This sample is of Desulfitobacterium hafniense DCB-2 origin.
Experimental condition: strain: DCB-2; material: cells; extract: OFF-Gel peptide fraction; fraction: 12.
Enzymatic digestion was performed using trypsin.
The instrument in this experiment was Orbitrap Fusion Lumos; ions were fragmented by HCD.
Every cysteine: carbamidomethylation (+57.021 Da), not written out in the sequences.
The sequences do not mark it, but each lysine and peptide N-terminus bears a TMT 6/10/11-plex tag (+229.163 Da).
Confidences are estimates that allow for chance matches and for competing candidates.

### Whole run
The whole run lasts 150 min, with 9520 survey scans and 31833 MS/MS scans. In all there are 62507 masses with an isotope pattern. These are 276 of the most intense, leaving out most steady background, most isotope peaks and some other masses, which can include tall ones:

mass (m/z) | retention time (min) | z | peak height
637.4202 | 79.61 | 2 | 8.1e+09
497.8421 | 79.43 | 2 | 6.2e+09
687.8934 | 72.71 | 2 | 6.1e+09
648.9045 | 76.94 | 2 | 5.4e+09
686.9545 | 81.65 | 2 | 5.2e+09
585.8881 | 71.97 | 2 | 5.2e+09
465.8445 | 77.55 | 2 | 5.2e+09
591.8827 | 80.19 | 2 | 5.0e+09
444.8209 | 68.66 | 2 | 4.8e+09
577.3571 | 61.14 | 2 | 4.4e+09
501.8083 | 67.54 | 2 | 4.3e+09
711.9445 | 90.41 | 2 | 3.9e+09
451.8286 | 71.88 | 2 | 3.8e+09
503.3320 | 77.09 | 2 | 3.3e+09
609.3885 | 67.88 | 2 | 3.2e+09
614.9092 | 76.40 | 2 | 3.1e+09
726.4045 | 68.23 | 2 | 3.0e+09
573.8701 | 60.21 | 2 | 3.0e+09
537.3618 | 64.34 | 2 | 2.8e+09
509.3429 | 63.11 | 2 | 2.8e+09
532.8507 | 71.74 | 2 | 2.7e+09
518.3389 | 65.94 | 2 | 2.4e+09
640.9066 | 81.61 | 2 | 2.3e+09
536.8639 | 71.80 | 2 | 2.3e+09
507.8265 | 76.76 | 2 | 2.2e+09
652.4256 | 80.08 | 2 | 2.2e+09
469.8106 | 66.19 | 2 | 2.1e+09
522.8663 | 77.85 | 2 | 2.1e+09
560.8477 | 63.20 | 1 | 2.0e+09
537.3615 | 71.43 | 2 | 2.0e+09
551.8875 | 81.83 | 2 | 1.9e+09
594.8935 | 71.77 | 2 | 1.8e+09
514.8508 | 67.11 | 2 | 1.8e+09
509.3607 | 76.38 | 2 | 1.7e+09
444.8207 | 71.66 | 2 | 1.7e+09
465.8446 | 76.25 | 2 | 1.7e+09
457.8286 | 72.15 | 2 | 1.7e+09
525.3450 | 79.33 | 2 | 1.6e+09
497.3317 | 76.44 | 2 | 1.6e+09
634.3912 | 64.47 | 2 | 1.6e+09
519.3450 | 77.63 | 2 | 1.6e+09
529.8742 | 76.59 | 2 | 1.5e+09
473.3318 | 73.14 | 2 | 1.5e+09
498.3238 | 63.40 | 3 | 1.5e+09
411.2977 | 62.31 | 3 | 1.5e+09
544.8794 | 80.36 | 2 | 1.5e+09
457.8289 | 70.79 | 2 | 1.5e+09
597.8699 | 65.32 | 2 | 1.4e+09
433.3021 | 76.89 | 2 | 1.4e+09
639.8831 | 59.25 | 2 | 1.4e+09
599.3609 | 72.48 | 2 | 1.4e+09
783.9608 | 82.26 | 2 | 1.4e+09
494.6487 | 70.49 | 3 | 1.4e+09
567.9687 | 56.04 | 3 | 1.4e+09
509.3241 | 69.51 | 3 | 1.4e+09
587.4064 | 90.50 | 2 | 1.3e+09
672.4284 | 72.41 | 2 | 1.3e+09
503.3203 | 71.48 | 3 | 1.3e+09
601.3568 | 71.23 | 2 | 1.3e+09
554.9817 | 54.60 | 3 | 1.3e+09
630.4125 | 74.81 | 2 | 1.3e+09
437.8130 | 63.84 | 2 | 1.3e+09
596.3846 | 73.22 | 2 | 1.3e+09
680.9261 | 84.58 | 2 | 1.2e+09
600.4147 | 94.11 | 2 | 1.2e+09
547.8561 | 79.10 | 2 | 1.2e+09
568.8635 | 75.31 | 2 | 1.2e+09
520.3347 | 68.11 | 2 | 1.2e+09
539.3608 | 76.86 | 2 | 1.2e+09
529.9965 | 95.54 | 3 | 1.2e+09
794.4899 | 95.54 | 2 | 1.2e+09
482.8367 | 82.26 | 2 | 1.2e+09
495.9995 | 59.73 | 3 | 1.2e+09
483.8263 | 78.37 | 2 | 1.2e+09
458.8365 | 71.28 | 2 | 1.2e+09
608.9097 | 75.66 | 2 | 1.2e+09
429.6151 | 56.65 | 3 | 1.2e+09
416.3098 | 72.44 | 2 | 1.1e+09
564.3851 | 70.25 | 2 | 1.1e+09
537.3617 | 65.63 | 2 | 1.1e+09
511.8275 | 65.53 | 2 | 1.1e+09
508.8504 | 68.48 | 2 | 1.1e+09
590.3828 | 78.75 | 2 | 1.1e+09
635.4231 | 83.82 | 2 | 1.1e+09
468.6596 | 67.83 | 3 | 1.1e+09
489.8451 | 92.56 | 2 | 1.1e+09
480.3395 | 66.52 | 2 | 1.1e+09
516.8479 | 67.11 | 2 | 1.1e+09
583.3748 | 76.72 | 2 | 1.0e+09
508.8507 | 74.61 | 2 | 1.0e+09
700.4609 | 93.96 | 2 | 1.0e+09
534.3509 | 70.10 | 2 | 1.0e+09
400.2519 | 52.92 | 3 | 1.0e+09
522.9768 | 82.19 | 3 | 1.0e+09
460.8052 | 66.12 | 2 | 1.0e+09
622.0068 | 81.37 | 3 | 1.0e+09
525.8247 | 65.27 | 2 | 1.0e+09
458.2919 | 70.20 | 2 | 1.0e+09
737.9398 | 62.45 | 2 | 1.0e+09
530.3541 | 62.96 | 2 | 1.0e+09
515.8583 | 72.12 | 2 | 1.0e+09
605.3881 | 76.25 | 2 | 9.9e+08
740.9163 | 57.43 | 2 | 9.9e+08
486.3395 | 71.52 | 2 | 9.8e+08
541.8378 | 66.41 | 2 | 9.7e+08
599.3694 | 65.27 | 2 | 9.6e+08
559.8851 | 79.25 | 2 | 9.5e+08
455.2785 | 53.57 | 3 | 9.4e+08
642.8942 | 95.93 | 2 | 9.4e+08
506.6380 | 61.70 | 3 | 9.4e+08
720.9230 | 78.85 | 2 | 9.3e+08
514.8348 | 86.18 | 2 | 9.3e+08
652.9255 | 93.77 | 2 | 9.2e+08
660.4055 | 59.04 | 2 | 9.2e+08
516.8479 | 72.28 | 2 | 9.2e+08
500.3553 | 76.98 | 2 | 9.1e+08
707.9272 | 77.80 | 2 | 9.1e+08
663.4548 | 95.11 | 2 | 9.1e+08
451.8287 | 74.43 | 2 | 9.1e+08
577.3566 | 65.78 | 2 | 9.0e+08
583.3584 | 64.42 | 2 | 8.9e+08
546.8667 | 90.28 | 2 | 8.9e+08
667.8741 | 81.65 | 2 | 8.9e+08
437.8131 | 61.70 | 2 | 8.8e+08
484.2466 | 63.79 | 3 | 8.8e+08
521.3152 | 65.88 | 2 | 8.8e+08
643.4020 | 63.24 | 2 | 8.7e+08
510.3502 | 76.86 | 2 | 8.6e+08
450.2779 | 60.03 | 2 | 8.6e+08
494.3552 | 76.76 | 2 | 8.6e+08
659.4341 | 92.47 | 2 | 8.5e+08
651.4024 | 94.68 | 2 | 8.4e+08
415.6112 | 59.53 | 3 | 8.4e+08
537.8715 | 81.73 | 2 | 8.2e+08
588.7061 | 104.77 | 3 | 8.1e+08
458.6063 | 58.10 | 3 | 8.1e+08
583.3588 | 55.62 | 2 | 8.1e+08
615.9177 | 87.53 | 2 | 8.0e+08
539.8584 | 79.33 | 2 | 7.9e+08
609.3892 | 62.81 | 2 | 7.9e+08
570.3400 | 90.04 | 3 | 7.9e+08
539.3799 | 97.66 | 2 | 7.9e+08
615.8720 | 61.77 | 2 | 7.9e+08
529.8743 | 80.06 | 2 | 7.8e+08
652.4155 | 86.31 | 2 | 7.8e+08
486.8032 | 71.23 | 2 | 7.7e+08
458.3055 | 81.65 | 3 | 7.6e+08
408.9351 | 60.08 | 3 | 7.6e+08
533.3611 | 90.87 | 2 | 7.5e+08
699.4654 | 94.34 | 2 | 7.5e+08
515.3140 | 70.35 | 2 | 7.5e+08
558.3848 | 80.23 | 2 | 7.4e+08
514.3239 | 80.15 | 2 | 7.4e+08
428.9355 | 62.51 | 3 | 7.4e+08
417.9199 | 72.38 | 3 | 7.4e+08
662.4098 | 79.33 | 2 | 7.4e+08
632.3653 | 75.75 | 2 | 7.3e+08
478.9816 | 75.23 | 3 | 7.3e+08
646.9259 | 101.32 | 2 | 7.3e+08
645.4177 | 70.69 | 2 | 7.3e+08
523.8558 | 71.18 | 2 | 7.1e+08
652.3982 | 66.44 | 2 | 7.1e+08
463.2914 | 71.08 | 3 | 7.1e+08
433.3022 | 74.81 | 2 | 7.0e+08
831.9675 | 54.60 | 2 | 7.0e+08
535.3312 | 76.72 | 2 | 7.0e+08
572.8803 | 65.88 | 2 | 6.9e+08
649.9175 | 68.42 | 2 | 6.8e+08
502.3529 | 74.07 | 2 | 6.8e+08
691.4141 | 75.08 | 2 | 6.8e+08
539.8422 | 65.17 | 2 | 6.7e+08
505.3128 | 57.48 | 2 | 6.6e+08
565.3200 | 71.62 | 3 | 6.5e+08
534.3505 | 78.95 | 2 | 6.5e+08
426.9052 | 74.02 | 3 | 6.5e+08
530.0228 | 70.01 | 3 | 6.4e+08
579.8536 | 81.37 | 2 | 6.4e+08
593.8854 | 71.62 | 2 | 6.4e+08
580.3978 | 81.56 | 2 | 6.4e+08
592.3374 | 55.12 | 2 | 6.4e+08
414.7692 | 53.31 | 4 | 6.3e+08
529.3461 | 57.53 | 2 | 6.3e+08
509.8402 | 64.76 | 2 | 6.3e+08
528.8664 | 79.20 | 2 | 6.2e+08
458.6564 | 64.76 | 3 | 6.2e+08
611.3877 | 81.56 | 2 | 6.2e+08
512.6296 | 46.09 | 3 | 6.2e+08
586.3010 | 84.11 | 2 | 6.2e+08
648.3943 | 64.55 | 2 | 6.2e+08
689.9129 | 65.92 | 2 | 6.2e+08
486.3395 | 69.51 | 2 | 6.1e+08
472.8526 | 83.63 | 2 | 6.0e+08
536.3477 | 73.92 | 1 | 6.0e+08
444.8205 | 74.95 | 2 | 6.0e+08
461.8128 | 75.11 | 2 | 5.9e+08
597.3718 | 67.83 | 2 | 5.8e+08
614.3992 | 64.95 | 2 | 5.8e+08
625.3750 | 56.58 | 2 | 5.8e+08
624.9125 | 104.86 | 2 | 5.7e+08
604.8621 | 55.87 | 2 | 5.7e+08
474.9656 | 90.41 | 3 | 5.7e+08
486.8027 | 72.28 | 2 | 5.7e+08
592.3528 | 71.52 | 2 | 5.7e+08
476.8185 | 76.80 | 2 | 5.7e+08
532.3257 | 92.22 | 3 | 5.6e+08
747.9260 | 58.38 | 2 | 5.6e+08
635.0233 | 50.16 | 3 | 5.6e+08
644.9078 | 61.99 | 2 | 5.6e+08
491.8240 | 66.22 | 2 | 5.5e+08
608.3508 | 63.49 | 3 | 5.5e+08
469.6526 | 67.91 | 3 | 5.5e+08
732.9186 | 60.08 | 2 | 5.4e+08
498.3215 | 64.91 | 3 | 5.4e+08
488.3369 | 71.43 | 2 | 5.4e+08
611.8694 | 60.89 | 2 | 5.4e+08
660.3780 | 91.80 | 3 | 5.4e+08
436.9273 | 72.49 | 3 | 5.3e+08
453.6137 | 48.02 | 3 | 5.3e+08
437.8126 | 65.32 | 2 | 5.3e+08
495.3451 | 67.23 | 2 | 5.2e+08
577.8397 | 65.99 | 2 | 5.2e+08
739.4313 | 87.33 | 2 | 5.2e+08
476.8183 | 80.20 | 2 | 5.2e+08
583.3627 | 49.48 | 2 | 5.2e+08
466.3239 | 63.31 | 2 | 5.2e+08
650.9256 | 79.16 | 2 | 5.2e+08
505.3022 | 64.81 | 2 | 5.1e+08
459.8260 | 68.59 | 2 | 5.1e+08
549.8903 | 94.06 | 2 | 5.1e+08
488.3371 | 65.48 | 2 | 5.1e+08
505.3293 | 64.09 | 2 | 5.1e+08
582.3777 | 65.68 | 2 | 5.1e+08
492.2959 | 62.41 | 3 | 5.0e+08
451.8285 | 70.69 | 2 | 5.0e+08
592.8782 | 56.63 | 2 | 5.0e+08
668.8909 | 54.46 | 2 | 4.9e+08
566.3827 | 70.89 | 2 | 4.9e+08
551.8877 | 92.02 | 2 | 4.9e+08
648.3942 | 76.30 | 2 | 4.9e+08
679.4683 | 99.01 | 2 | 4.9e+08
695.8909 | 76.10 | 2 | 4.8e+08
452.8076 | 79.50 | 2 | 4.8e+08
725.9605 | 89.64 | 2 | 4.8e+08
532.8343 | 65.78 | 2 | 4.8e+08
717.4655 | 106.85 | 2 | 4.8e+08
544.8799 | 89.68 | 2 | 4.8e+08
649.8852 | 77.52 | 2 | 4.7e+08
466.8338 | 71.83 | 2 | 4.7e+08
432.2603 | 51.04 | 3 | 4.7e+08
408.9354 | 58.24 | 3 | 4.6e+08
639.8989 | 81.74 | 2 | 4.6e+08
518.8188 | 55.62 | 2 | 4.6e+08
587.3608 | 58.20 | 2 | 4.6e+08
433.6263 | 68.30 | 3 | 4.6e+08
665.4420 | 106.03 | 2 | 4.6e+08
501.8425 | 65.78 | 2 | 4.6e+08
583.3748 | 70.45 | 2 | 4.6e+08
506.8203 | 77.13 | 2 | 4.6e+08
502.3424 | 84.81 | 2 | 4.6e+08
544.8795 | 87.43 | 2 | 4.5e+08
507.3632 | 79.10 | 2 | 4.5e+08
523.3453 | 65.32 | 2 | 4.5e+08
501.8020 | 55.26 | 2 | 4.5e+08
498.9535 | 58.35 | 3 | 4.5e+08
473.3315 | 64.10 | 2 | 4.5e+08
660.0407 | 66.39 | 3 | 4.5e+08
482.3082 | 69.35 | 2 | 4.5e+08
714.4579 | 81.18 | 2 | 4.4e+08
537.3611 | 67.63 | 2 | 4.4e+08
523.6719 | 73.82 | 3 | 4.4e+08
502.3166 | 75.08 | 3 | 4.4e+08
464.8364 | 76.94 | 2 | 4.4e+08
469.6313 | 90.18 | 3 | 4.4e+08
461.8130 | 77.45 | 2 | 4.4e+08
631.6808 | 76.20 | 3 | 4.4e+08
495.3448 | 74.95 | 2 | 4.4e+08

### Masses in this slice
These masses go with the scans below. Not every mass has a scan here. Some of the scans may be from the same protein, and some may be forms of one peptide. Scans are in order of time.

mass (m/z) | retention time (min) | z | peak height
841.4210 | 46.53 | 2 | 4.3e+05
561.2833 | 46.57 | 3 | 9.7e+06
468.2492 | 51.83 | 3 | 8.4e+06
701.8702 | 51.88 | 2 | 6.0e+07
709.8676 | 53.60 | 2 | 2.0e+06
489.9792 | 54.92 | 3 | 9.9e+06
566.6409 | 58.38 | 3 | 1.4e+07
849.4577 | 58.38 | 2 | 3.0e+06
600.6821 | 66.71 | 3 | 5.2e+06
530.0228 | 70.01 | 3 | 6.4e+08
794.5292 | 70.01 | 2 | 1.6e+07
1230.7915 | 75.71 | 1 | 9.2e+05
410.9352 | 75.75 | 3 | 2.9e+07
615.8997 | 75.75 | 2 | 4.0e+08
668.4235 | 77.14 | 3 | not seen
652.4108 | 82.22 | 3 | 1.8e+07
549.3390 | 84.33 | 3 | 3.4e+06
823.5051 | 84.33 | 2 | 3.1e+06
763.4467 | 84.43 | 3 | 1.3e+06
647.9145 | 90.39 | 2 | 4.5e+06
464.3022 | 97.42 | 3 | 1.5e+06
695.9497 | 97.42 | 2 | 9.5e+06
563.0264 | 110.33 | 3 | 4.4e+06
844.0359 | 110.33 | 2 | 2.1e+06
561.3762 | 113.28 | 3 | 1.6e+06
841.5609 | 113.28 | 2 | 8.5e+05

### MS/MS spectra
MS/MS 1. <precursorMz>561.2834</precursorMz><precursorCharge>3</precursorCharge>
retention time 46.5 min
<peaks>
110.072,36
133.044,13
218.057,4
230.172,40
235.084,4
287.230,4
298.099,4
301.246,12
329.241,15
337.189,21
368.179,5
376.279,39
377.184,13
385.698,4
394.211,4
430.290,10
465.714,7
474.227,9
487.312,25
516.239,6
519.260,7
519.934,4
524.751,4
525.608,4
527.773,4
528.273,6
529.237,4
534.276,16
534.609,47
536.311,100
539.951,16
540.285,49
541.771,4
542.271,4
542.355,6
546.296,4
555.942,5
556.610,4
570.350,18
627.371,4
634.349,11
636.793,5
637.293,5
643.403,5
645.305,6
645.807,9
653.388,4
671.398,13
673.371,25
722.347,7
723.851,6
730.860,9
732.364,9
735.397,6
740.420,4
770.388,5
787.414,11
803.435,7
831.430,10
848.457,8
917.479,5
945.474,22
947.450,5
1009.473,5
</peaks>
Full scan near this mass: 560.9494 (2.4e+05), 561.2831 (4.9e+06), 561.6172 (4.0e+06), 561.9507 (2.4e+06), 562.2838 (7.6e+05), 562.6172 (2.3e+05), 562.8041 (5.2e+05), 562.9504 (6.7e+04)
Candidate: VTGM[Oxidation]TCNHCK
Chance of being right: 0.99
Fragment ions:
536.311	y2
230.172	cleaved tag
376.279	y1
110.072	imm H
487.312	b3
673.371	y3
945.474	b7-CH4SO
337.189	y3++
570.350	b4-CH4SO
539.951	parent-CH4SO+++
329.241	b1
671.398	b5-CH4SO
133.044	imm C(cam)
301.246	a1
634.349	b4
787.414	y4
430.290	b2
831.430	b6-CH4SO
474.227	y5++
465.714	y5-NH3++
735.397	b5
516.239	y6-NH3++
1009.473	b7
947.450	y5
770.388	y4-NH3
394.211	y4++
524.751	y6++
298.099	internal-HC
385.698	y4-NH3++

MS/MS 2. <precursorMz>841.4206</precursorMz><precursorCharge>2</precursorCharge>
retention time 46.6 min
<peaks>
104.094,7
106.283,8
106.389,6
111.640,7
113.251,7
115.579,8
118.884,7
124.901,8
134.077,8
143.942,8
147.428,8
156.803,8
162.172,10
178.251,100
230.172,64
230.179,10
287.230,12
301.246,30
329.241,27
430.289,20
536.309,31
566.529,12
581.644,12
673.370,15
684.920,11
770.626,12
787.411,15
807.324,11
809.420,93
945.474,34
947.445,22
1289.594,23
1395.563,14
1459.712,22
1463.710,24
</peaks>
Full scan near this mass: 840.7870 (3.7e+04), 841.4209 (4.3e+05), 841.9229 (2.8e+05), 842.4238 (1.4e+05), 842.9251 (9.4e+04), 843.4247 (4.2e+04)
Same neutral mass as scan 1, in a different charge state and at about the same time. Recurring here: that scan's b1, b2, y2, y3, y4 and y5.
Candidate: VTGM[Oxidation]TCNHCK
Chance of being right: 0.99
Fragment ions:
809.420	parent-CH4SO++
230.172	cleaved tag
945.474	b7-CH4SO
536.309	y2
301.246	a1
329.241	b1
1289.594	y9-CH4SO
947.445	y5
430.289	b2
673.370	y3
787.411	y4

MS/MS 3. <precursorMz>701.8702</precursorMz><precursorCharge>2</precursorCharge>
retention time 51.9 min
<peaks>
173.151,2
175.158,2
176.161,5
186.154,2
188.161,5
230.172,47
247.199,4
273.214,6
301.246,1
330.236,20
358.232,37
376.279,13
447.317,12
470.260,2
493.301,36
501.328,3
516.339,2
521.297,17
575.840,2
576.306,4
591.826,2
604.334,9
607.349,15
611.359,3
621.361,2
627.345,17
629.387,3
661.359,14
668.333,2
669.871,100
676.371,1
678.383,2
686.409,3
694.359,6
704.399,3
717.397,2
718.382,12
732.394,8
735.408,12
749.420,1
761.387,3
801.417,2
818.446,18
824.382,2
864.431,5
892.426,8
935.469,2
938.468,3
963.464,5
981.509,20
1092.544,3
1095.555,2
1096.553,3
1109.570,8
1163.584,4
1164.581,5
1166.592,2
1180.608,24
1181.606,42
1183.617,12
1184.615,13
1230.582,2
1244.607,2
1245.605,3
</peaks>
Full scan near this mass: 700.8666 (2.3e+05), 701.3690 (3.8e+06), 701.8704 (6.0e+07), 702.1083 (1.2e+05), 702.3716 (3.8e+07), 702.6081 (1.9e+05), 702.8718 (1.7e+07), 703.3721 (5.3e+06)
Candidate: QYM[Oxidation]QCAK
Chance of being right: 0.99
Fragment ions:
669.871	parent-CH4SO++
230.172	cleaved tag
358.232	b1
493.301	a2
981.509	y6-CH4SO
330.236	a1
818.446	y5-CH4SO
521.297	b2
607.349	y3
376.279	y1
447.317	y2
735.408	y4
718.382	y4-NH3
604.334	b3-CH4SO
732.394	b4-CH4SO
892.426	b5-CH4SO
963.464	b6-CH4SO
668.333	b3
717.397	y4-H2O

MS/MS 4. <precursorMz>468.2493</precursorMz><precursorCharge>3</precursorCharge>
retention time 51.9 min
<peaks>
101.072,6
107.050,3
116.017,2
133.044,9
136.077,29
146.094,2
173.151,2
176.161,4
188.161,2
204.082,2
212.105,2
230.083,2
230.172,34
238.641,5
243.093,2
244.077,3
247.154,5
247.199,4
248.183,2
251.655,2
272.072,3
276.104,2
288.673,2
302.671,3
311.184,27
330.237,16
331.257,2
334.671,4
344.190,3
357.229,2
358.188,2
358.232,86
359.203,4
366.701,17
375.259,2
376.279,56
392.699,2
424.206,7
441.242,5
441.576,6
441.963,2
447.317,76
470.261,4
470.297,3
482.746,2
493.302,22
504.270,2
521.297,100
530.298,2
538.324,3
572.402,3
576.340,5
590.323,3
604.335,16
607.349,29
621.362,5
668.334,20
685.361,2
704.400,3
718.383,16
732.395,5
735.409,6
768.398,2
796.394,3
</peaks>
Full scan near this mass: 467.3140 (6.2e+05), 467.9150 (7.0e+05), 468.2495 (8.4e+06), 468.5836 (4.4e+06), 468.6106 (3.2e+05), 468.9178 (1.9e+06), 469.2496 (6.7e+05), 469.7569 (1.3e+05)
Same neutral mass as scan 3, in a different charge state and at about the same time. The peaks in common include scan 3's b1, b2, b3, y1, y2, y3 and y4.
Candidate: QYM[Oxidation]QCAK
Chance of being right: 0.99
Fragment ions:
521.297	b2
358.232	b1
447.317	y2
376.279	y1
230.172	cleaved tag
136.077	imm Y
607.349	y3
493.302	a2
668.334	b3
330.237	a1
604.335	b3-CH4SO
718.383	y4-NH3
133.044	imm C(cam)
735.409	y4
101.072	imm Q
732.395	b4-CH4SO
796.394	b4
590.323	y3-NH3
768.398	a4
504.270	b2-NH3
276.104	internal-M[Oxidation]Q

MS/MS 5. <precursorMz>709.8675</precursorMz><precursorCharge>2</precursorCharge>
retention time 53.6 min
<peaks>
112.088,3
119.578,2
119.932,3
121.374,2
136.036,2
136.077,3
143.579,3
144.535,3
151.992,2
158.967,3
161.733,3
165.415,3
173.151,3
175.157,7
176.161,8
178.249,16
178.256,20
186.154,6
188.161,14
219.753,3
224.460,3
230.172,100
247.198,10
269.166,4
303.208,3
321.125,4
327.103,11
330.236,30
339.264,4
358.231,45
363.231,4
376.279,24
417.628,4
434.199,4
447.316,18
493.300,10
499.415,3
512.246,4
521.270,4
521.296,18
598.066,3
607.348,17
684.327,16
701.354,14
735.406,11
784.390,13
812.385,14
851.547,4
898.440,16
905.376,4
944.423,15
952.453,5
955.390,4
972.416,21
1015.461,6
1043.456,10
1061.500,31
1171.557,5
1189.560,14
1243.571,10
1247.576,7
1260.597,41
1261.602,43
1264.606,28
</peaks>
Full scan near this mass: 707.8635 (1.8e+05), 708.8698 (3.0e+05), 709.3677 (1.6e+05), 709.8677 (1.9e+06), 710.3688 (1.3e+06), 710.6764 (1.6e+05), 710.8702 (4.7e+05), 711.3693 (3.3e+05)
Against scan 4, the neutral mass is about 15.99 Da heavier. The peaks in common include that scan's b1, b2, y1, y2, y3 and y4. Moved by the same mass: scan 4's b3 to 684.327, b4 to 812.385.
Candidate: QYM[Dioxidation]QCAK
Chance of being right: 0.90
Fragment ions:
230.172	cleaved tag
358.231	b1
1061.500	y6
330.236	a1
376.279	y1
972.416	b5
447.316	y2
521.296	b2
607.348	y3
898.440	y5
684.327	b3
944.423	a5
701.354	parent-NH3++
812.385	b4
784.390	a4
735.406	y4
1043.456	b6
493.300	a2
1015.461	a6
955.390	b5-NH3
136.077	imm Y

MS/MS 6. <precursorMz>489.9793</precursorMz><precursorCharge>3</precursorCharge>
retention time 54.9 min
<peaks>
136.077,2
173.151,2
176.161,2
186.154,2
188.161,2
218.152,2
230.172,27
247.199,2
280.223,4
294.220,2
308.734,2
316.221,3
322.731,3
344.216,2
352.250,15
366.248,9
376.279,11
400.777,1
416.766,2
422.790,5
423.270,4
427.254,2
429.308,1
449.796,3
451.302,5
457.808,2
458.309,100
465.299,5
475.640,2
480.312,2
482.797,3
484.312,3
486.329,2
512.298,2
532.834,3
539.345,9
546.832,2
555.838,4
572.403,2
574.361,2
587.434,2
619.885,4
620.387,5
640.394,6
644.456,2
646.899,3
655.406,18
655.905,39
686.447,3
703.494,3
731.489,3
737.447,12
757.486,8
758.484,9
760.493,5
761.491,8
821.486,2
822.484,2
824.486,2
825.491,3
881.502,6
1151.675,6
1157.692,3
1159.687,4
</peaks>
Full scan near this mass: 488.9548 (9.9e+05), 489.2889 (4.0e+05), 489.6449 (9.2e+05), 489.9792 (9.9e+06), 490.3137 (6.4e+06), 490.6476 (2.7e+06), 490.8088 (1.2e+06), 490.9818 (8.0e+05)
Candidate: KGSPTYK
Chance of being right: 0.99
Fragment ions:
230.172	cleaved tag
737.447	y4
376.279	y1
366.248	b3++
539.345	y2
640.394	y3
881.502	y6
465.299	b5++
703.494	a3
322.731	b2++
731.489	b3
824.486	y5
546.832	b6++
587.434	b1
644.456	b2
294.220	b1++
136.077	imm Y

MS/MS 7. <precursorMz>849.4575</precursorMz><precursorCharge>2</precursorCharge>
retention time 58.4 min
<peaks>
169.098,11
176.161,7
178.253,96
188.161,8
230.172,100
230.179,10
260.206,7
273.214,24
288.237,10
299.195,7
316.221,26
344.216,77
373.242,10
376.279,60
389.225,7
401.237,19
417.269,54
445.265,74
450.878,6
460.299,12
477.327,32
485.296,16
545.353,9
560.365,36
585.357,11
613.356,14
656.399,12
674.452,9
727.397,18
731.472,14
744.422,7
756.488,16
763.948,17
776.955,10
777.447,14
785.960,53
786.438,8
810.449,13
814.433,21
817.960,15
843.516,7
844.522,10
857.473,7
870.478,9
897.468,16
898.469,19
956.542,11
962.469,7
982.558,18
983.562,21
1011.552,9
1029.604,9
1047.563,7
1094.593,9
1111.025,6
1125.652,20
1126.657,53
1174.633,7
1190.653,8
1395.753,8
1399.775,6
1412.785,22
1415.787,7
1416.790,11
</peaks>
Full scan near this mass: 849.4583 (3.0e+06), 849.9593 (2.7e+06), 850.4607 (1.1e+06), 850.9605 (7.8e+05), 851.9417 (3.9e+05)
Candidate: NTPANSM[Oxidation]IM[Oxidation]TK
Chance of being right: 0.99
Fragment ions:
230.172	cleaved tag
344.216	b1
445.265	b2
376.279	y1
417.269	a2
560.365	y3-CH4SO
477.327	y2
316.221	a1
814.433	b6
727.397	b5
897.468	b7-CH4SO
613.356	b4
460.299	y2-NH3
585.357	a4
786.438	a6

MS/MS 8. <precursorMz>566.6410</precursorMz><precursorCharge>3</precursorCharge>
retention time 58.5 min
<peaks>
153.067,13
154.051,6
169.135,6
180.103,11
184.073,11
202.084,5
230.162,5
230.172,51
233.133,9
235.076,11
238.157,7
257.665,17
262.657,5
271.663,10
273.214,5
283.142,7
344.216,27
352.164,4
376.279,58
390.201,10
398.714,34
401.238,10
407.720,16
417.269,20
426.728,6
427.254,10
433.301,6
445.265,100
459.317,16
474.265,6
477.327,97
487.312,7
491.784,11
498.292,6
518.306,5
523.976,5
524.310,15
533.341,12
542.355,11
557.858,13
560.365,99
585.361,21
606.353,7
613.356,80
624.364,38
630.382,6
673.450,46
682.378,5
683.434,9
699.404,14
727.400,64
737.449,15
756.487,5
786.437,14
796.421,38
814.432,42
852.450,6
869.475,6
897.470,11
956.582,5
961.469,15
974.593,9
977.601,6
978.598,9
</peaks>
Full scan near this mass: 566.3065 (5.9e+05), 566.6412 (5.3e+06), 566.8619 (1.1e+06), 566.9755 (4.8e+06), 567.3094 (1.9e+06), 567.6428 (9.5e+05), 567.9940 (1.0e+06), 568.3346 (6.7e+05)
The same neutral mass as scan 7, at another charge and at about the same time. Recurring here: that scan's b1, b2, b4, b5, b6, y1 and y2.
Candidate: NTPANSM[Oxidation]IM[Oxidation]TK
Chance of being right: 0.99
Fragment ions:
445.265	b2
560.365	y3-CH4SO
477.327	y2
613.356	b4
727.400	b5
376.279	y1
230.172	cleaved tag
673.450	y4-CH4SO
814.432	b6
624.364	y3
796.421	b6-H2O
344.216	b1
585.361	a4
417.269	a2
459.317	y2-H2O
737.449	y4
961.469	b7
524.310	b3-H2O
786.437	a6
699.404	a5
897.470	b7-CH4SO
184.073	internal-NS-H2O
235.076	internal-SM[Oxidation]
427.254	b2-H2O
606.353	y3-H2O
283.142	internal-PAN
202.084	internal-NS
230.162	y2-H2O++

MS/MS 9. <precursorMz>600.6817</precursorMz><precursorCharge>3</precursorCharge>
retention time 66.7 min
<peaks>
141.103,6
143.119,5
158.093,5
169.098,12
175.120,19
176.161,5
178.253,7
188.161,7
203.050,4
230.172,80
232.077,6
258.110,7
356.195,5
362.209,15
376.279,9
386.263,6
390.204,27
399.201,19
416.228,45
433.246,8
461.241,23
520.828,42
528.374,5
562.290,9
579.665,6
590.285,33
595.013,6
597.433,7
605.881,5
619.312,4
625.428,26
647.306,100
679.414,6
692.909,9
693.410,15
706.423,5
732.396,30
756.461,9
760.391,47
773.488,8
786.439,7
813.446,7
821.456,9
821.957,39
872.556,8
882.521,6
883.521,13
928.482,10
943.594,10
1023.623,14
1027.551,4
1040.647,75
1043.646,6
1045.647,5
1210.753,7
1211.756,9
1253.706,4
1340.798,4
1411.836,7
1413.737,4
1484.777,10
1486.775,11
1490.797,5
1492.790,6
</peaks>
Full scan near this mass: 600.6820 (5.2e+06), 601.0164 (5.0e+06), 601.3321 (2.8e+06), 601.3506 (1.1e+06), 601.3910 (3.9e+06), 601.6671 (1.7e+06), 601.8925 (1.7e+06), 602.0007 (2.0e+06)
Candidate: CAEGIPAVKPGSR
Chance of being right: 0.99
Fragment ions:
647.306	b4
230.172	cleaved tag
1040.647	y8
760.391	b5
416.228	y4
520.828	y8++
590.285	b3
732.396	a5
390.204	b1
625.428	internal-PAVK
461.241	b2
175.120	y1
399.201	y4-NH3
362.209	a1
693.410	b9++ iso1
1023.623	y8-NH3
169.098	internal-PA
928.482	b7
943.594	y7
756.461	y5-NH3
1211.756	y10 iso1
692.909	b9++
562.290	a3
773.488	y5
872.556	y6
433.246	a2
1210.753	y10
258.110	internal-AEG
595.013	parent-NH3+++
141.103	internal-PA-CO
528.374	internal-AVK
158.093	y1-NH3
605.881	y10++
619.312	a4
1027.551	b8

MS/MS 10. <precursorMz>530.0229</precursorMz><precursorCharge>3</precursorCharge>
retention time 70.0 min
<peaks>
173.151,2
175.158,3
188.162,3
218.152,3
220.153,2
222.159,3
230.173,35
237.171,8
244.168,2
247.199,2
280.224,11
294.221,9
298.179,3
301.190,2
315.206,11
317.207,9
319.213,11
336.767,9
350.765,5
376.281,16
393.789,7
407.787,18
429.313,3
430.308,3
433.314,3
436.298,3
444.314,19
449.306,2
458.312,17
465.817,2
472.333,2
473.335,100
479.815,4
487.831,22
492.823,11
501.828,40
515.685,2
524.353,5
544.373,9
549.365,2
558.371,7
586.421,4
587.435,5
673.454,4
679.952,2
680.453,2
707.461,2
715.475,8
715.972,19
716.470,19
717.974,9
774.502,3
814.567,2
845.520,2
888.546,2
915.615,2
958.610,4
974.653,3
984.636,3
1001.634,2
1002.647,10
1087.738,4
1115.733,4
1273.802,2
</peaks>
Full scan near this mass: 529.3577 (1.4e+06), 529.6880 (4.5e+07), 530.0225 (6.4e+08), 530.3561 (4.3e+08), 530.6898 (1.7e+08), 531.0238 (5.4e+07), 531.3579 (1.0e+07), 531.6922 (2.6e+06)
Candidate: KLNTSIPK
Chance of being right: 0.99
Fragment ions:
473.335	y2
501.828	b5++
230.173	cleaved tag
407.787	b3++
458.312	b4++
376.281	y1
492.823	b5-H2O++
1002.647	b5
294.221	b1++
237.171	y2++
558.371	b6++
350.765	b2++
524.353	parent-NH3+++
587.435	b1
1087.738	a6
586.421	y3
673.454	y4
1115.733	b6
298.179	internal-SIP
974.653	a5
984.636	b5-H2O
774.502	y5
915.615	b4
814.567	b3
1001.634	y7
888.546	y6
549.365	b6-H2O++
449.306	b4-H2O++

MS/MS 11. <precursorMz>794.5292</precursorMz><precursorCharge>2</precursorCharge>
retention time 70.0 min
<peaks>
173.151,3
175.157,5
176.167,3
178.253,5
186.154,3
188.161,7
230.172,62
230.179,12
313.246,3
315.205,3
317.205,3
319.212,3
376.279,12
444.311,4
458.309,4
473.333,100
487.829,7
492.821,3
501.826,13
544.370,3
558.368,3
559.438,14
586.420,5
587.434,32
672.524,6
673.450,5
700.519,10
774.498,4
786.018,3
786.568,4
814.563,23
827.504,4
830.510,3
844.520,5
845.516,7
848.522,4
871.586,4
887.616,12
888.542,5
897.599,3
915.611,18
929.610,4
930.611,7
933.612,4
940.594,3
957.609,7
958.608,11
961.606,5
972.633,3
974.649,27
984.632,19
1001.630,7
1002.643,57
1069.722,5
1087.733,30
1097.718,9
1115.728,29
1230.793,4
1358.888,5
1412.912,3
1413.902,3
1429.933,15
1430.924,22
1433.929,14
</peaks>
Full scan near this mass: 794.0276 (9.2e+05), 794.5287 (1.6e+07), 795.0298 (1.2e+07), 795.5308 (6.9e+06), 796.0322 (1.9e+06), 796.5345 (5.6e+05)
Same neutral mass as scan 10, at another charge and at about the same time. Shared peaks include that scan's b6++, y1, y2, y3, y4, y5, y6 and y7.
Candidate: KLNTSIPK
Chance of being right: 0.99
Fragment ions:
473.333	y2
230.172	cleaved tag
1002.643	b5
587.434	b1
1087.733	a6
1115.728	b6
974.649	a5
814.563	b3
984.632	b5-H2O
915.611	b4
559.438	a1
501.826	b5++
376.279	y1
887.616	a4
700.519	b2
1097.718	b6-H2O
1001.630	y7
672.524	a2
888.542	y6
673.450	y4
586.420	y3
458.309	b4++
774.498	y5
786.568	a3
786.018	parent-NH3++
897.599	b4-H2O
492.821	b5-H2O++
558.368	b6++

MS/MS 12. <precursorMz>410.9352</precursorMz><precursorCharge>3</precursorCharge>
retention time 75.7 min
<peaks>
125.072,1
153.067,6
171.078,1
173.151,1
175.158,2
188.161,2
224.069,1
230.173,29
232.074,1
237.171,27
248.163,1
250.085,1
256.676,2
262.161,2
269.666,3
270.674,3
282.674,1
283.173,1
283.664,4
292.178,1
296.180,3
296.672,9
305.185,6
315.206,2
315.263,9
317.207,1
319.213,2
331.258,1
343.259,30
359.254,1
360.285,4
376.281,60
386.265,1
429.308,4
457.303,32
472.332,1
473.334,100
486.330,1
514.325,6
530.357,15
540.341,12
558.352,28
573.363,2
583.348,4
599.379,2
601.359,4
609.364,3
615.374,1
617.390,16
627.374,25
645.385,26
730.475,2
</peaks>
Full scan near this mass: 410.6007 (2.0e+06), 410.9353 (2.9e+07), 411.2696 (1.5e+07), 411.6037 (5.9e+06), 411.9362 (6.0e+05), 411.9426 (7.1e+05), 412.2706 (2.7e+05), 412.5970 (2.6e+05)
Against scan 11, the neutral mass is about 357.26 Da lighter. Recurring here: that scan's y1 and y2. Moved by the same mass: scan 11's b2 to 343.259 (b1 here), b3 to 457.303 (b2 here), b4 to 558.352 (b3 here), b5 to 645.385 (b4 here).
Candidate: LNTSIPK
Chance of being right: 0.99
Fragment ions:
473.334	y2
376.281	y1
457.303	b2
343.259	b1
230.173	cleaved tag
558.352	b3
237.171	y2++
645.385	b4
627.374	b4-H2O
617.390	a4
530.357	a3
540.341	b3-H2O
315.263	a1
429.308	a2
359.254	y1-NH3

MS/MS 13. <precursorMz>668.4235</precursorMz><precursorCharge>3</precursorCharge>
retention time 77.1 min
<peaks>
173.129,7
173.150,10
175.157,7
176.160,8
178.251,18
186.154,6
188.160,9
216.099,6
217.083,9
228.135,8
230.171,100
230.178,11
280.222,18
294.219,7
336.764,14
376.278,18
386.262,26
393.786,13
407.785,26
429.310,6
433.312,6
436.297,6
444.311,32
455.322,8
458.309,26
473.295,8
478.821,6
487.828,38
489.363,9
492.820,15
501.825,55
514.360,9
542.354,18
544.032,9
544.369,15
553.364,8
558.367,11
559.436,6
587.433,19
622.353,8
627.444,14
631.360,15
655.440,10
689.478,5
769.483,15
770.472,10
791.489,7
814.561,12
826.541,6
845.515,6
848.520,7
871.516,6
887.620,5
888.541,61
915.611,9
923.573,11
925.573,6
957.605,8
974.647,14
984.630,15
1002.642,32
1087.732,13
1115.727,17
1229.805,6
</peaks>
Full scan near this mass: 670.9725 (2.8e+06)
Compared with scan 10, this peptide measures about 415.20 Da heavier. The peaks in common include that scan's b3, b3++, b4, b4++, b5, b5++, b6 and b6++. Shifted by that mass: scan 10's y1 to 791.489 (y5 here), y2 to 888.541 (y6 here).
Candidate: KLNTSIPKSINT
Chance of being right: 0.99
Fragment ions:
230.171	cleaved tag
888.541	y6
501.825	b5++
1002.642	b5
407.785	b3++
458.309	b4++
587.433	b1
542.354	internal-PKS
1115.727	b6
492.820	b5-H2O++
984.630	b5-H2O
769.483	internal-PKSIN
974.647	a5
1087.732	a6
814.561	b3
558.367	b6++
655.440	internal-SIPK
217.083	y2-NH3
915.611	b4
294.219	b1++
791.489	y5
216.099	y2-H2O
559.436	a1
871.516	y6-NH3
887.620	a4

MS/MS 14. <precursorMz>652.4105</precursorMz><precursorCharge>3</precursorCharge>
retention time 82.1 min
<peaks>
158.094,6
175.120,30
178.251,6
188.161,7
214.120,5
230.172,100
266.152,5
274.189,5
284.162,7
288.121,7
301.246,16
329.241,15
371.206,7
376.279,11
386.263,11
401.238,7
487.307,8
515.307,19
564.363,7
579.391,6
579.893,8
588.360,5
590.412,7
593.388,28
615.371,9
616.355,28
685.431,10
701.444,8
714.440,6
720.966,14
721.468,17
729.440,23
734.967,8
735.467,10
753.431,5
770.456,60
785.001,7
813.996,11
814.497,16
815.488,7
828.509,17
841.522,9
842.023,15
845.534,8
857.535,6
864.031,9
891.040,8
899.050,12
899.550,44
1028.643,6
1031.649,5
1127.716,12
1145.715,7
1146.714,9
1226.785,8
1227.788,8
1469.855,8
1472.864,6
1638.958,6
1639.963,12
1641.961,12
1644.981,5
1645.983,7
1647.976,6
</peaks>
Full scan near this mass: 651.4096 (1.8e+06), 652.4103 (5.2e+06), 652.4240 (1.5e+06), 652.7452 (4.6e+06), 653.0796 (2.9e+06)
Candidate: VGETIVKPSVVNVR
Chance of being right: 0.99
Fragment ions:
230.172	cleaved tag
770.456	y7
175.120	y1
593.388	b7++
616.355	b4
729.440	b5
515.307	b3
721.468	y11++ iso1
828.509	b6
814.497	y13++ iso1
301.246	a1
329.241	b1
842.023	b12++ iso1
720.966	y11++
1127.716	y8
386.263	b2
813.996	y13++
685.431	b9++
735.467	b10++ iso1
841.522	b12++
487.307	y4
701.444	a5
1227.788	y9 iso1
1226.785	y9
734.967	b10++
371.206	y3-NH3
288.121	internal-GET
284.162	internal-PSV
564.363	y8++
158.094	y1-NH3
588.360	a4
266.152	internal-PSV-H2O
753.431	y7-NH3
274.189	y2
214.120	internal-VN

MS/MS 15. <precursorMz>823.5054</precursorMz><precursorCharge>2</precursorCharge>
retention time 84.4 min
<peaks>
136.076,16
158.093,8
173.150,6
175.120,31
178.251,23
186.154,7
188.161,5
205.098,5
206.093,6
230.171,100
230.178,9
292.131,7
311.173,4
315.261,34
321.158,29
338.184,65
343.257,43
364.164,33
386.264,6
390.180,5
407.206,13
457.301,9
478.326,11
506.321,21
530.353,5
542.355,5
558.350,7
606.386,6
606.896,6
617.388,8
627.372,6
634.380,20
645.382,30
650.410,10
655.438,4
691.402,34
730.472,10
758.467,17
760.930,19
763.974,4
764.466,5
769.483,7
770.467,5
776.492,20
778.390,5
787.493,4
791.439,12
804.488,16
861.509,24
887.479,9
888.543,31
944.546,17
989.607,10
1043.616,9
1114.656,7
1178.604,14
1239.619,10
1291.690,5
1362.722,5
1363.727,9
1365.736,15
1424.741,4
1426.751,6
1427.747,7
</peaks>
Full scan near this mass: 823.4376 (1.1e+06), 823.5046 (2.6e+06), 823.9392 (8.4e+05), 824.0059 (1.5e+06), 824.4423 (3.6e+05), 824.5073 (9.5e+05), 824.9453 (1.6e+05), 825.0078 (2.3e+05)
Against scan 13, this peptide measures about 357.25 Da lighter. Recurring here: scan 13's y6. Moved by the same mass: scan 13's b3 to 457.301 (b2 here), b4 to 558.350 (b3 here), b5 to 645.382 (b4 here), b6 to 758.467 (b5 here).
Candidate: LNTSIPKSINT
Chance of being right: 0.99
Fragment ions:
230.171	cleaved tag
343.257	b1
315.261	a1
888.543	y6
645.382	b4
758.467	b5
730.472	a5
650.410	b8++
457.301	b2
617.388	a4
769.483	internal-PKSIN
558.350	b3
627.372	b4-H2O
606.896	b7++
530.353	a3
542.355	internal-PKS
655.438	internal-SIPK
763.974	b10++

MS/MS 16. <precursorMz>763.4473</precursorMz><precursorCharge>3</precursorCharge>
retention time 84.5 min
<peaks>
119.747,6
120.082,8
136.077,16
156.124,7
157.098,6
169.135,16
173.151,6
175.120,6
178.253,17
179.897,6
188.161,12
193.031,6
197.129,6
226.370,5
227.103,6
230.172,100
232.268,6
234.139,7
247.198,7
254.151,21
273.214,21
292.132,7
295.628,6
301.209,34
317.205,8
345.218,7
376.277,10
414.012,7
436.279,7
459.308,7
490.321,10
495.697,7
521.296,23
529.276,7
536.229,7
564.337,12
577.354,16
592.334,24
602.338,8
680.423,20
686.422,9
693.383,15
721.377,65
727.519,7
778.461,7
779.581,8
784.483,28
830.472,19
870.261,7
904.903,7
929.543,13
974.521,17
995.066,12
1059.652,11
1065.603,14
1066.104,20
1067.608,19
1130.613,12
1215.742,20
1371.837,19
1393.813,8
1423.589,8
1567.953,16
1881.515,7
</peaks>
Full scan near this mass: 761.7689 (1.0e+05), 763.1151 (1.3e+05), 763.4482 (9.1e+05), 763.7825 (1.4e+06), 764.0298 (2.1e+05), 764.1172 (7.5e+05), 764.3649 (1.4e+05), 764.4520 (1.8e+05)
Candidate: AYGAEPVGVGVLVNRSGGK
Chance of being right: 0.99
Fragment ions:
230.172	cleaved tag
721.377	b5
301.209	b1
784.483	y14++
592.334	b4
521.296	b3
273.214	a1
254.151	internal-PVG
1215.742	y10
1371.837	y12
830.472	y6-NH3
974.521	b8
169.135	internal-PV-CO
1567.953	y14
577.354	y4
136.077	imm Y
693.383	a5
929.543	y7-NH3
564.337	a4
1130.613	b10
1059.652	y8
376.277	y1
490.321	y3
686.422	y12++
436.279	a2
292.132	internal-YGA
197.129	internal-PV
157.098	internal-VG
227.103	internal-EP

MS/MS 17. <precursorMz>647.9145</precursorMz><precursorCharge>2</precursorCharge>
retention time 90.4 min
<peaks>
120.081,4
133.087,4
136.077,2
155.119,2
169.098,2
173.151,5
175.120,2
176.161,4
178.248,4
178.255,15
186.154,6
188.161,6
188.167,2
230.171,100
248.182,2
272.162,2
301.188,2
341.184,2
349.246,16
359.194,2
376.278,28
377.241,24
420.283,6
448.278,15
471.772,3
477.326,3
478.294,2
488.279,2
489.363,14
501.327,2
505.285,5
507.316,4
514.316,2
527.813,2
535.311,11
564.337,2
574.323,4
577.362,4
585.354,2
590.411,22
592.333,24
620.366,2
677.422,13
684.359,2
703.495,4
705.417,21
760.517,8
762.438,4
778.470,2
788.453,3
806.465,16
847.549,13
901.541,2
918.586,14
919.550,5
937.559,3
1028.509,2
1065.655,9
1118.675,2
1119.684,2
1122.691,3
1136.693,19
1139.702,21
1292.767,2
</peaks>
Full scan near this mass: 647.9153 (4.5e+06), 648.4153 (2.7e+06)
Candidate: FASGITLK
Chance of being right: 0.99
Fragment ions:
230.171	cleaved tag
376.278	y1
377.241	b1
592.333	b4
590.411	y3
705.417	b5
349.246	a1
806.465	b6
448.278	b2
918.586	y7
489.363	y2
847.549	y6
677.422	a5
535.311	b3
760.517	y5
420.283	a2
919.550	b7
507.316	a3
120.081	imm F
703.495	y4
574.323	b4-H2O
788.453	b6-H2O
901.541	b7-H2O
778.470	a6
272.162	internal-GIT
359.194	internal-SGIT
564.337	a4

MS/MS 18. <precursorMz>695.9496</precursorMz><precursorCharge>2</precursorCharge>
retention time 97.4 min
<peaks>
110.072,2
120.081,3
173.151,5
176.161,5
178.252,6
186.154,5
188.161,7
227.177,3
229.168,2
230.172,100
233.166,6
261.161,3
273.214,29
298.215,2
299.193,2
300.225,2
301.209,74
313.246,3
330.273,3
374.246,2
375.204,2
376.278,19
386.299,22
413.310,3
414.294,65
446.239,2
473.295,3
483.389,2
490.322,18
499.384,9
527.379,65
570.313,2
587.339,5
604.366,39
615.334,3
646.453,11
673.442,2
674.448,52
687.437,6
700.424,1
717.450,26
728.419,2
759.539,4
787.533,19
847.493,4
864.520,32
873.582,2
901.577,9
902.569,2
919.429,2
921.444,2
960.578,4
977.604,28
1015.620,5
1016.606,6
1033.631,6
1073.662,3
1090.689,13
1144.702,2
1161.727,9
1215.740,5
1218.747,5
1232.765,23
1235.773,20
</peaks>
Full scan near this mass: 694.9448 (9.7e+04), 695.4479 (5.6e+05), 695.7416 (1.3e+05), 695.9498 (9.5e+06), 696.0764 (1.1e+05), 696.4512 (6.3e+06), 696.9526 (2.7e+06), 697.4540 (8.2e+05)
Candidate: AILFINNK
Chance of being right: 0.99
Fragment ions:
230.172	cleaved tag
301.209	b1
414.294	b2
527.379	b3
674.448	b4
604.366	y3
864.520	y5
273.214	a1
977.604	y6
717.450	y4
386.299	a2
787.533	b5
376.278	y1
490.322	y2
1090.689	y7
646.453	a4
901.577	b6
499.384	a3
687.437	parent-NH3++
233.166	internal-LF-CO
587.339	y3-NH3
1015.620	b7
960.578	y6-NH3
847.493	y5-NH3
759.539	a5
227.177	internal-IL
120.081	imm F
261.161	internal-LF
473.295	y2-NH3
1073.662	y7-NH3
873.582	a6
374.246	internal-ILF
375.204	internal-FIN
700.424	y4-NH3

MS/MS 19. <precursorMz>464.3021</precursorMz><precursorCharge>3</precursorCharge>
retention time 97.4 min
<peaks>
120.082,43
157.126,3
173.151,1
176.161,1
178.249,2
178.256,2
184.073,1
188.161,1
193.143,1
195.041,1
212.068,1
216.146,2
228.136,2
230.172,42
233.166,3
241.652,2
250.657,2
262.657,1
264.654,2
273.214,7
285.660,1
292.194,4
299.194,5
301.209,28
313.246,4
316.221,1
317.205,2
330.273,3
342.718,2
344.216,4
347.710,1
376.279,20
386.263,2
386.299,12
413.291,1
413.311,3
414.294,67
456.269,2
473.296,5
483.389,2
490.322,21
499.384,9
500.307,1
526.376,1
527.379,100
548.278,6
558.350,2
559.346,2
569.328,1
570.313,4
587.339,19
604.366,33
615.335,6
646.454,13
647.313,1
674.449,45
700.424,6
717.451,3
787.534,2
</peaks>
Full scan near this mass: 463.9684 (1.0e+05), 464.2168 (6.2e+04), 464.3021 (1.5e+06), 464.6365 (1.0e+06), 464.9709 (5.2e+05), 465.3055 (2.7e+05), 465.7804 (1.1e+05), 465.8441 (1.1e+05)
Same neutral mass as scan 18, in a different charge state and at about the same time. Shared peaks include scan 18's b2, b3, b4, b5, y1, y2, y3 and y4.
Candidate: AILFINNK
Chance of being right: 0.99
Fragment ions:
527.379	b3
414.294	b2
674.449	b4
120.082	imm F
230.172	cleaved tag
604.366	y3
301.209	b1
490.322	y2
376.279	y1
587.339	y3-NH3
646.454	a4
386.299	a2
499.384	a3
273.214	a1
700.424	y4-NH3
473.296	y2-NH3
717.451	y4
787.534	b5
228.136	internal-IN

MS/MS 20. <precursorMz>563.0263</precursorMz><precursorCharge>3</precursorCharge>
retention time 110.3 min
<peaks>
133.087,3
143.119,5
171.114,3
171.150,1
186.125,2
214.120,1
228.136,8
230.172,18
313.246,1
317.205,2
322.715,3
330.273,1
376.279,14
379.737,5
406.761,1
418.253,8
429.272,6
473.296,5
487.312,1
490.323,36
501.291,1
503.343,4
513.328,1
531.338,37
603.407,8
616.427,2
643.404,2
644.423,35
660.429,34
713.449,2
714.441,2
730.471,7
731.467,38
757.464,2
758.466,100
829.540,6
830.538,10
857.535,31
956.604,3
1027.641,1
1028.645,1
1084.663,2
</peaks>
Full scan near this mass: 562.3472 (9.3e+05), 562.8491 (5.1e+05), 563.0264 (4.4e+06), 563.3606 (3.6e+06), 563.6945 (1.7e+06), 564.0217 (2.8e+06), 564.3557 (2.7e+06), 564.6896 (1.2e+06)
Candidate: STLLNVVAGLNK
Chance of being right: 0.99
Fragment ions:
758.466	b5
731.467	y5
531.338	b3
490.323	y2
644.423	b4
660.429	y4
857.535	b6
230.172	cleaved tag
376.279	y1
830.538	y6
228.136	internal-LN
603.407	y3
418.253	b2
730.471	a5
829.540	a6
143.119	internal-VA-CO
473.296	y2-NH3
503.343	a3
956.604	b7
171.114	internal-VA
186.125	internal-NV-CO
714.441	y5-NH3
1084.663	b9
616.427	a4
317.205	b1
643.404	y4-NH3
513.328	b3-H2O
214.120	internal-NV
1028.645	b8 iso1
1027.641	b8

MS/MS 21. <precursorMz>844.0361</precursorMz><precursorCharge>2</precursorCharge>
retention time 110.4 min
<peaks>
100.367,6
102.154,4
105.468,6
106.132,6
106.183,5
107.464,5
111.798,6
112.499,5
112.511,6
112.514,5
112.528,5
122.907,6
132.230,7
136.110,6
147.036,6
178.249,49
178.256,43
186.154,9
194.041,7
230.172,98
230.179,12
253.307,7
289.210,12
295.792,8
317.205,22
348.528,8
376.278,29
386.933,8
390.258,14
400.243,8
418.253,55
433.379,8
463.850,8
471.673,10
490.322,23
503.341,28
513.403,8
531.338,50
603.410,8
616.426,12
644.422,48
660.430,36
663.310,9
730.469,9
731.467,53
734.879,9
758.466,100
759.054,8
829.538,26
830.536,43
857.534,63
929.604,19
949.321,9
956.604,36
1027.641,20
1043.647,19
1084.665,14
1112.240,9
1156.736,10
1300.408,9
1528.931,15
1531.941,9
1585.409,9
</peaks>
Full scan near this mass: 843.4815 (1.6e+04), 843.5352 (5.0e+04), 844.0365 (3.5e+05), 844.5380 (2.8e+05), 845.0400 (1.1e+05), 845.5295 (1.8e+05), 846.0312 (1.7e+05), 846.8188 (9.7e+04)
The same neutral mass as scan 20, at another charge and at about the same time. Shared peaks include that scan's b8, b9, y1, y2, y3, y4, y5 and y6.
Candidate: STLLNVVAGLNK
Chance of being right: 0.99
Fragment ions:
758.466	b5
230.172	cleaved tag
857.534	b6
418.253	b2
731.467	y5
531.338	b3
644.422	b4
830.536	y6
660.430	y4
956.604	b7
376.278	y1
503.341	a3
829.538	a6
490.322	y2
317.205	b1
1027.641	b8
929.604	y7
1043.647	y8
390.258	a2
1084.665	b9
289.210	a1
616.426	a4
1156.736	y9
730.469	a5
603.410	y3
400.243	b2-H2O

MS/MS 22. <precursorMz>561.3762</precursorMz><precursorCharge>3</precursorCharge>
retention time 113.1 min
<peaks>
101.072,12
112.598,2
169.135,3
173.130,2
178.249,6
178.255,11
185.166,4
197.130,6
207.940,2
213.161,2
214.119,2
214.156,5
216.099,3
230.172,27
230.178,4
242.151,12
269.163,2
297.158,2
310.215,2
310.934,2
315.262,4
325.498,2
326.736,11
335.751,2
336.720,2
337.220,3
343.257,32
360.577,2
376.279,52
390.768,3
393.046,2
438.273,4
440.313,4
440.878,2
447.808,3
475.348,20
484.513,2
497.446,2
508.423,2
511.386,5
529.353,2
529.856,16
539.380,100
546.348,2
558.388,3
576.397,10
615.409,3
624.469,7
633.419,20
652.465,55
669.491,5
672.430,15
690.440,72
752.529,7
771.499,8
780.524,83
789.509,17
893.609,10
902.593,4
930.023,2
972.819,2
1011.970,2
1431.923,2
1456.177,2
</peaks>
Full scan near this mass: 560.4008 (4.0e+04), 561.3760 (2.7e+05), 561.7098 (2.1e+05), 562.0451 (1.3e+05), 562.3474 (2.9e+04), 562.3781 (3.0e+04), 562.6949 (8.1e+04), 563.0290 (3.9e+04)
Candidate: LPVIQIVGGTVK
Chance of being right: 0.99
Fragment ions:
539.380	b3
780.524	b5
690.440	y5
652.465	b4
376.279	y1
343.257	b1
230.172	cleaved tag
475.348	y2
633.419	y4
789.509	y6
672.430	y5-H2O
101.072	imm Q
242.151	internal-IQ
893.609	b6
576.397	y3
771.499	y6-H2O
624.469	a4
752.529	a5
197.130	internal-PV
214.156	internal-IQ-CO
511.386	a3
440.313	b2
438.273	internal-PVIQ
185.166	internal-VI-CO
902.593	y7
315.262	a1
558.388	y3-H2O
615.409	y4-H2O
169.135	internal-PV-CO
216.099	internal-GGT
336.720	y5-H2O++
213.161	internal-VI
310.215	internal-PVI
214.119	internal-VGG

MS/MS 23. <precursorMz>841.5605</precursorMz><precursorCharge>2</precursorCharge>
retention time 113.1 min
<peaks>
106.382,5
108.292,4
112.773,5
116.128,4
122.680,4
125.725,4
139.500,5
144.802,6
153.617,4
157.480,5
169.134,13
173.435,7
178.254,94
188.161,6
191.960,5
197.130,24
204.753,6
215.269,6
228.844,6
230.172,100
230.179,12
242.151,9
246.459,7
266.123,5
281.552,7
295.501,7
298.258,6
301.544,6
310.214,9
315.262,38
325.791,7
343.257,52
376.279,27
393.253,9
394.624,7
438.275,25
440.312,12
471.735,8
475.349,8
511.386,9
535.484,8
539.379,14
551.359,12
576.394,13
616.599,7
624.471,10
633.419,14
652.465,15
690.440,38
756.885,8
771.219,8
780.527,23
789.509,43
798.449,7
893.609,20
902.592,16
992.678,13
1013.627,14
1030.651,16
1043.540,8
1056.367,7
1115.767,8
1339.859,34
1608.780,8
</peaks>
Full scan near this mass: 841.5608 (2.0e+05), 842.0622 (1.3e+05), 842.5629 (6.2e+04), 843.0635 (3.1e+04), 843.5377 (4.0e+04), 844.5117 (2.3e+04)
Same neutral mass as scan 22, at another charge and at about the same time. Shared peaks include scan 22's b6, y1, y2, y3, y4, y5, y6 and y7.
Candidate: LPVIQIVGGTVK
Chance of being right: 0.99
Fragment ions:
230.172	cleaved tag
343.257	b1
789.509	y6
690.440	y5
315.262	a1
1339.859	y11
376.279	y1
438.275	internal-PVIQ
197.130	internal-PV
780.527	b5
893.609	b6
1030.651	y8
902.592	y7
652.465	b4
1013.627	y8-NH3
539.379	b3
633.419	y4
992.678	b7
169.134	internal-PV-CO
576.394	y3
551.359	internal-PVIQI
440.312	b2
624.471	a4
511.386	a3
310.214	internal-PVI
242.151	internal-IQ
475.349	y2

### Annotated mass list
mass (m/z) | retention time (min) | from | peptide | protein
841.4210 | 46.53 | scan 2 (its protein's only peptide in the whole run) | VTGM[Oxidation]TCNHCK | Copper ion binding protein (B8FRI2) (rests on one peptide)
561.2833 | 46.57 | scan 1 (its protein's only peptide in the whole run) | VTGM[Oxidation]TCNHCK | Copper ion binding protein (B8FRI2) (rests on one peptide)
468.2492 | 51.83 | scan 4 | QYM[Oxidation]QCAK | pyrE
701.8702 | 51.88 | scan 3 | QYM[Oxidation]QCAK | pyrE
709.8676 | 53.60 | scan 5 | QYM[Dioxidation]QCAK | pyrE
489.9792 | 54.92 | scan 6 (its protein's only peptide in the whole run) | KGSPTYK | dTDP-4-dehydrorhamnose 3,5-epimerase (B8FVS1) (rests on one peptide)
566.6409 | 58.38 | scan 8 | NTPANSM[Oxidation]IM[Oxidation]TK | YbbR family protein (B8FX10)
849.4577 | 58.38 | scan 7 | NTPANSM[Oxidation]IM[Oxidation]TK | YbbR family protein (B8FX10)
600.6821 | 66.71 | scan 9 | CAEGIPAVKPGSR | pyrE
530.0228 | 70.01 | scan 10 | KLNTSIPK | L-lactate permease (B8G2Q9)
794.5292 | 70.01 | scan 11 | KLNTSIPK | L-lactate permease (B8G2Q9)
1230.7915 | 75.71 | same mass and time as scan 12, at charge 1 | LNTSIPK | L-lactate permease (B8G2Q9)
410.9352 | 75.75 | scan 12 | LNTSIPK | L-lactate permease (B8G2Q9)
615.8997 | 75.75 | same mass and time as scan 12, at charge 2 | LNTSIPK | L-lactate permease (B8G2Q9)
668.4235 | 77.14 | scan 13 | KLNTSIPKSINT | L-lactate permease (B8G2Q9)
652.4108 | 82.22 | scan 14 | VGETIVKPSVVNVR | YbbR family protein (B8FX10)
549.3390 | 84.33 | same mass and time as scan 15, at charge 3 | LNTSIPKSINT | L-lactate permease (B8G2Q9)
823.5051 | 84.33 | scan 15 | LNTSIPKSINT | L-lactate permease (B8G2Q9)
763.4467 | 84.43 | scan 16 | AYGAEPVGVGVLVNRSGGK | pyrE
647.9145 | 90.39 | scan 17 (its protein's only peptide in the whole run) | FASGITLK | Uroporphyrinogen decarboxylase (URO-D) (B8FZI1) (rests on one peptide)
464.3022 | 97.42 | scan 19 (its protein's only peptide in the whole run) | AILFINNK | Hydrogenase large subunit domain protein (B8FYG9) (rests on one peptide)
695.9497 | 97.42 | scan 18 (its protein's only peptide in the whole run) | AILFINNK | Hydrogenase large subunit domain protein (B8FYG9) (rests on one peptide)
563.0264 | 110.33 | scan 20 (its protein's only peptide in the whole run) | STLLNVVAGLNK | ABC transporter related (B8FW71) (rests on one peptide)
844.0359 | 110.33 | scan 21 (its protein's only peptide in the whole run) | STLLNVVAGLNK | ABC transporter related (B8FW71) (rests on one peptide)
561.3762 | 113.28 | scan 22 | LPVIQIVGGTVK | L-lactate permease (B8G2Q9)
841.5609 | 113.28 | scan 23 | LPVIQIVGGTVK | L-lactate permease (B8G2Q9)

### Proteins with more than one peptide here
- Scans 3, 4, 5, 9 and 16: 3 peptides of Orotate phosphoribosyltransferase (pyrE, B8FT06). These scans cover residues 38-44, 139-157 and 183-195 of its 201 residues.
- Scans 7, 8 and 14: 2 peptides of YbbR family protein (Dhaf_0833, B8FX10). These scans cover residues 49-59 and 143-156 of its 437 residues.
- Scans 10, 11, 12, 13, 15, 22 and 23: 5 peptides of L-lactate permease (Dhaf_3391, B8G2Q9). These scans cover residues 49-60 and 612-623 of its 623 residues.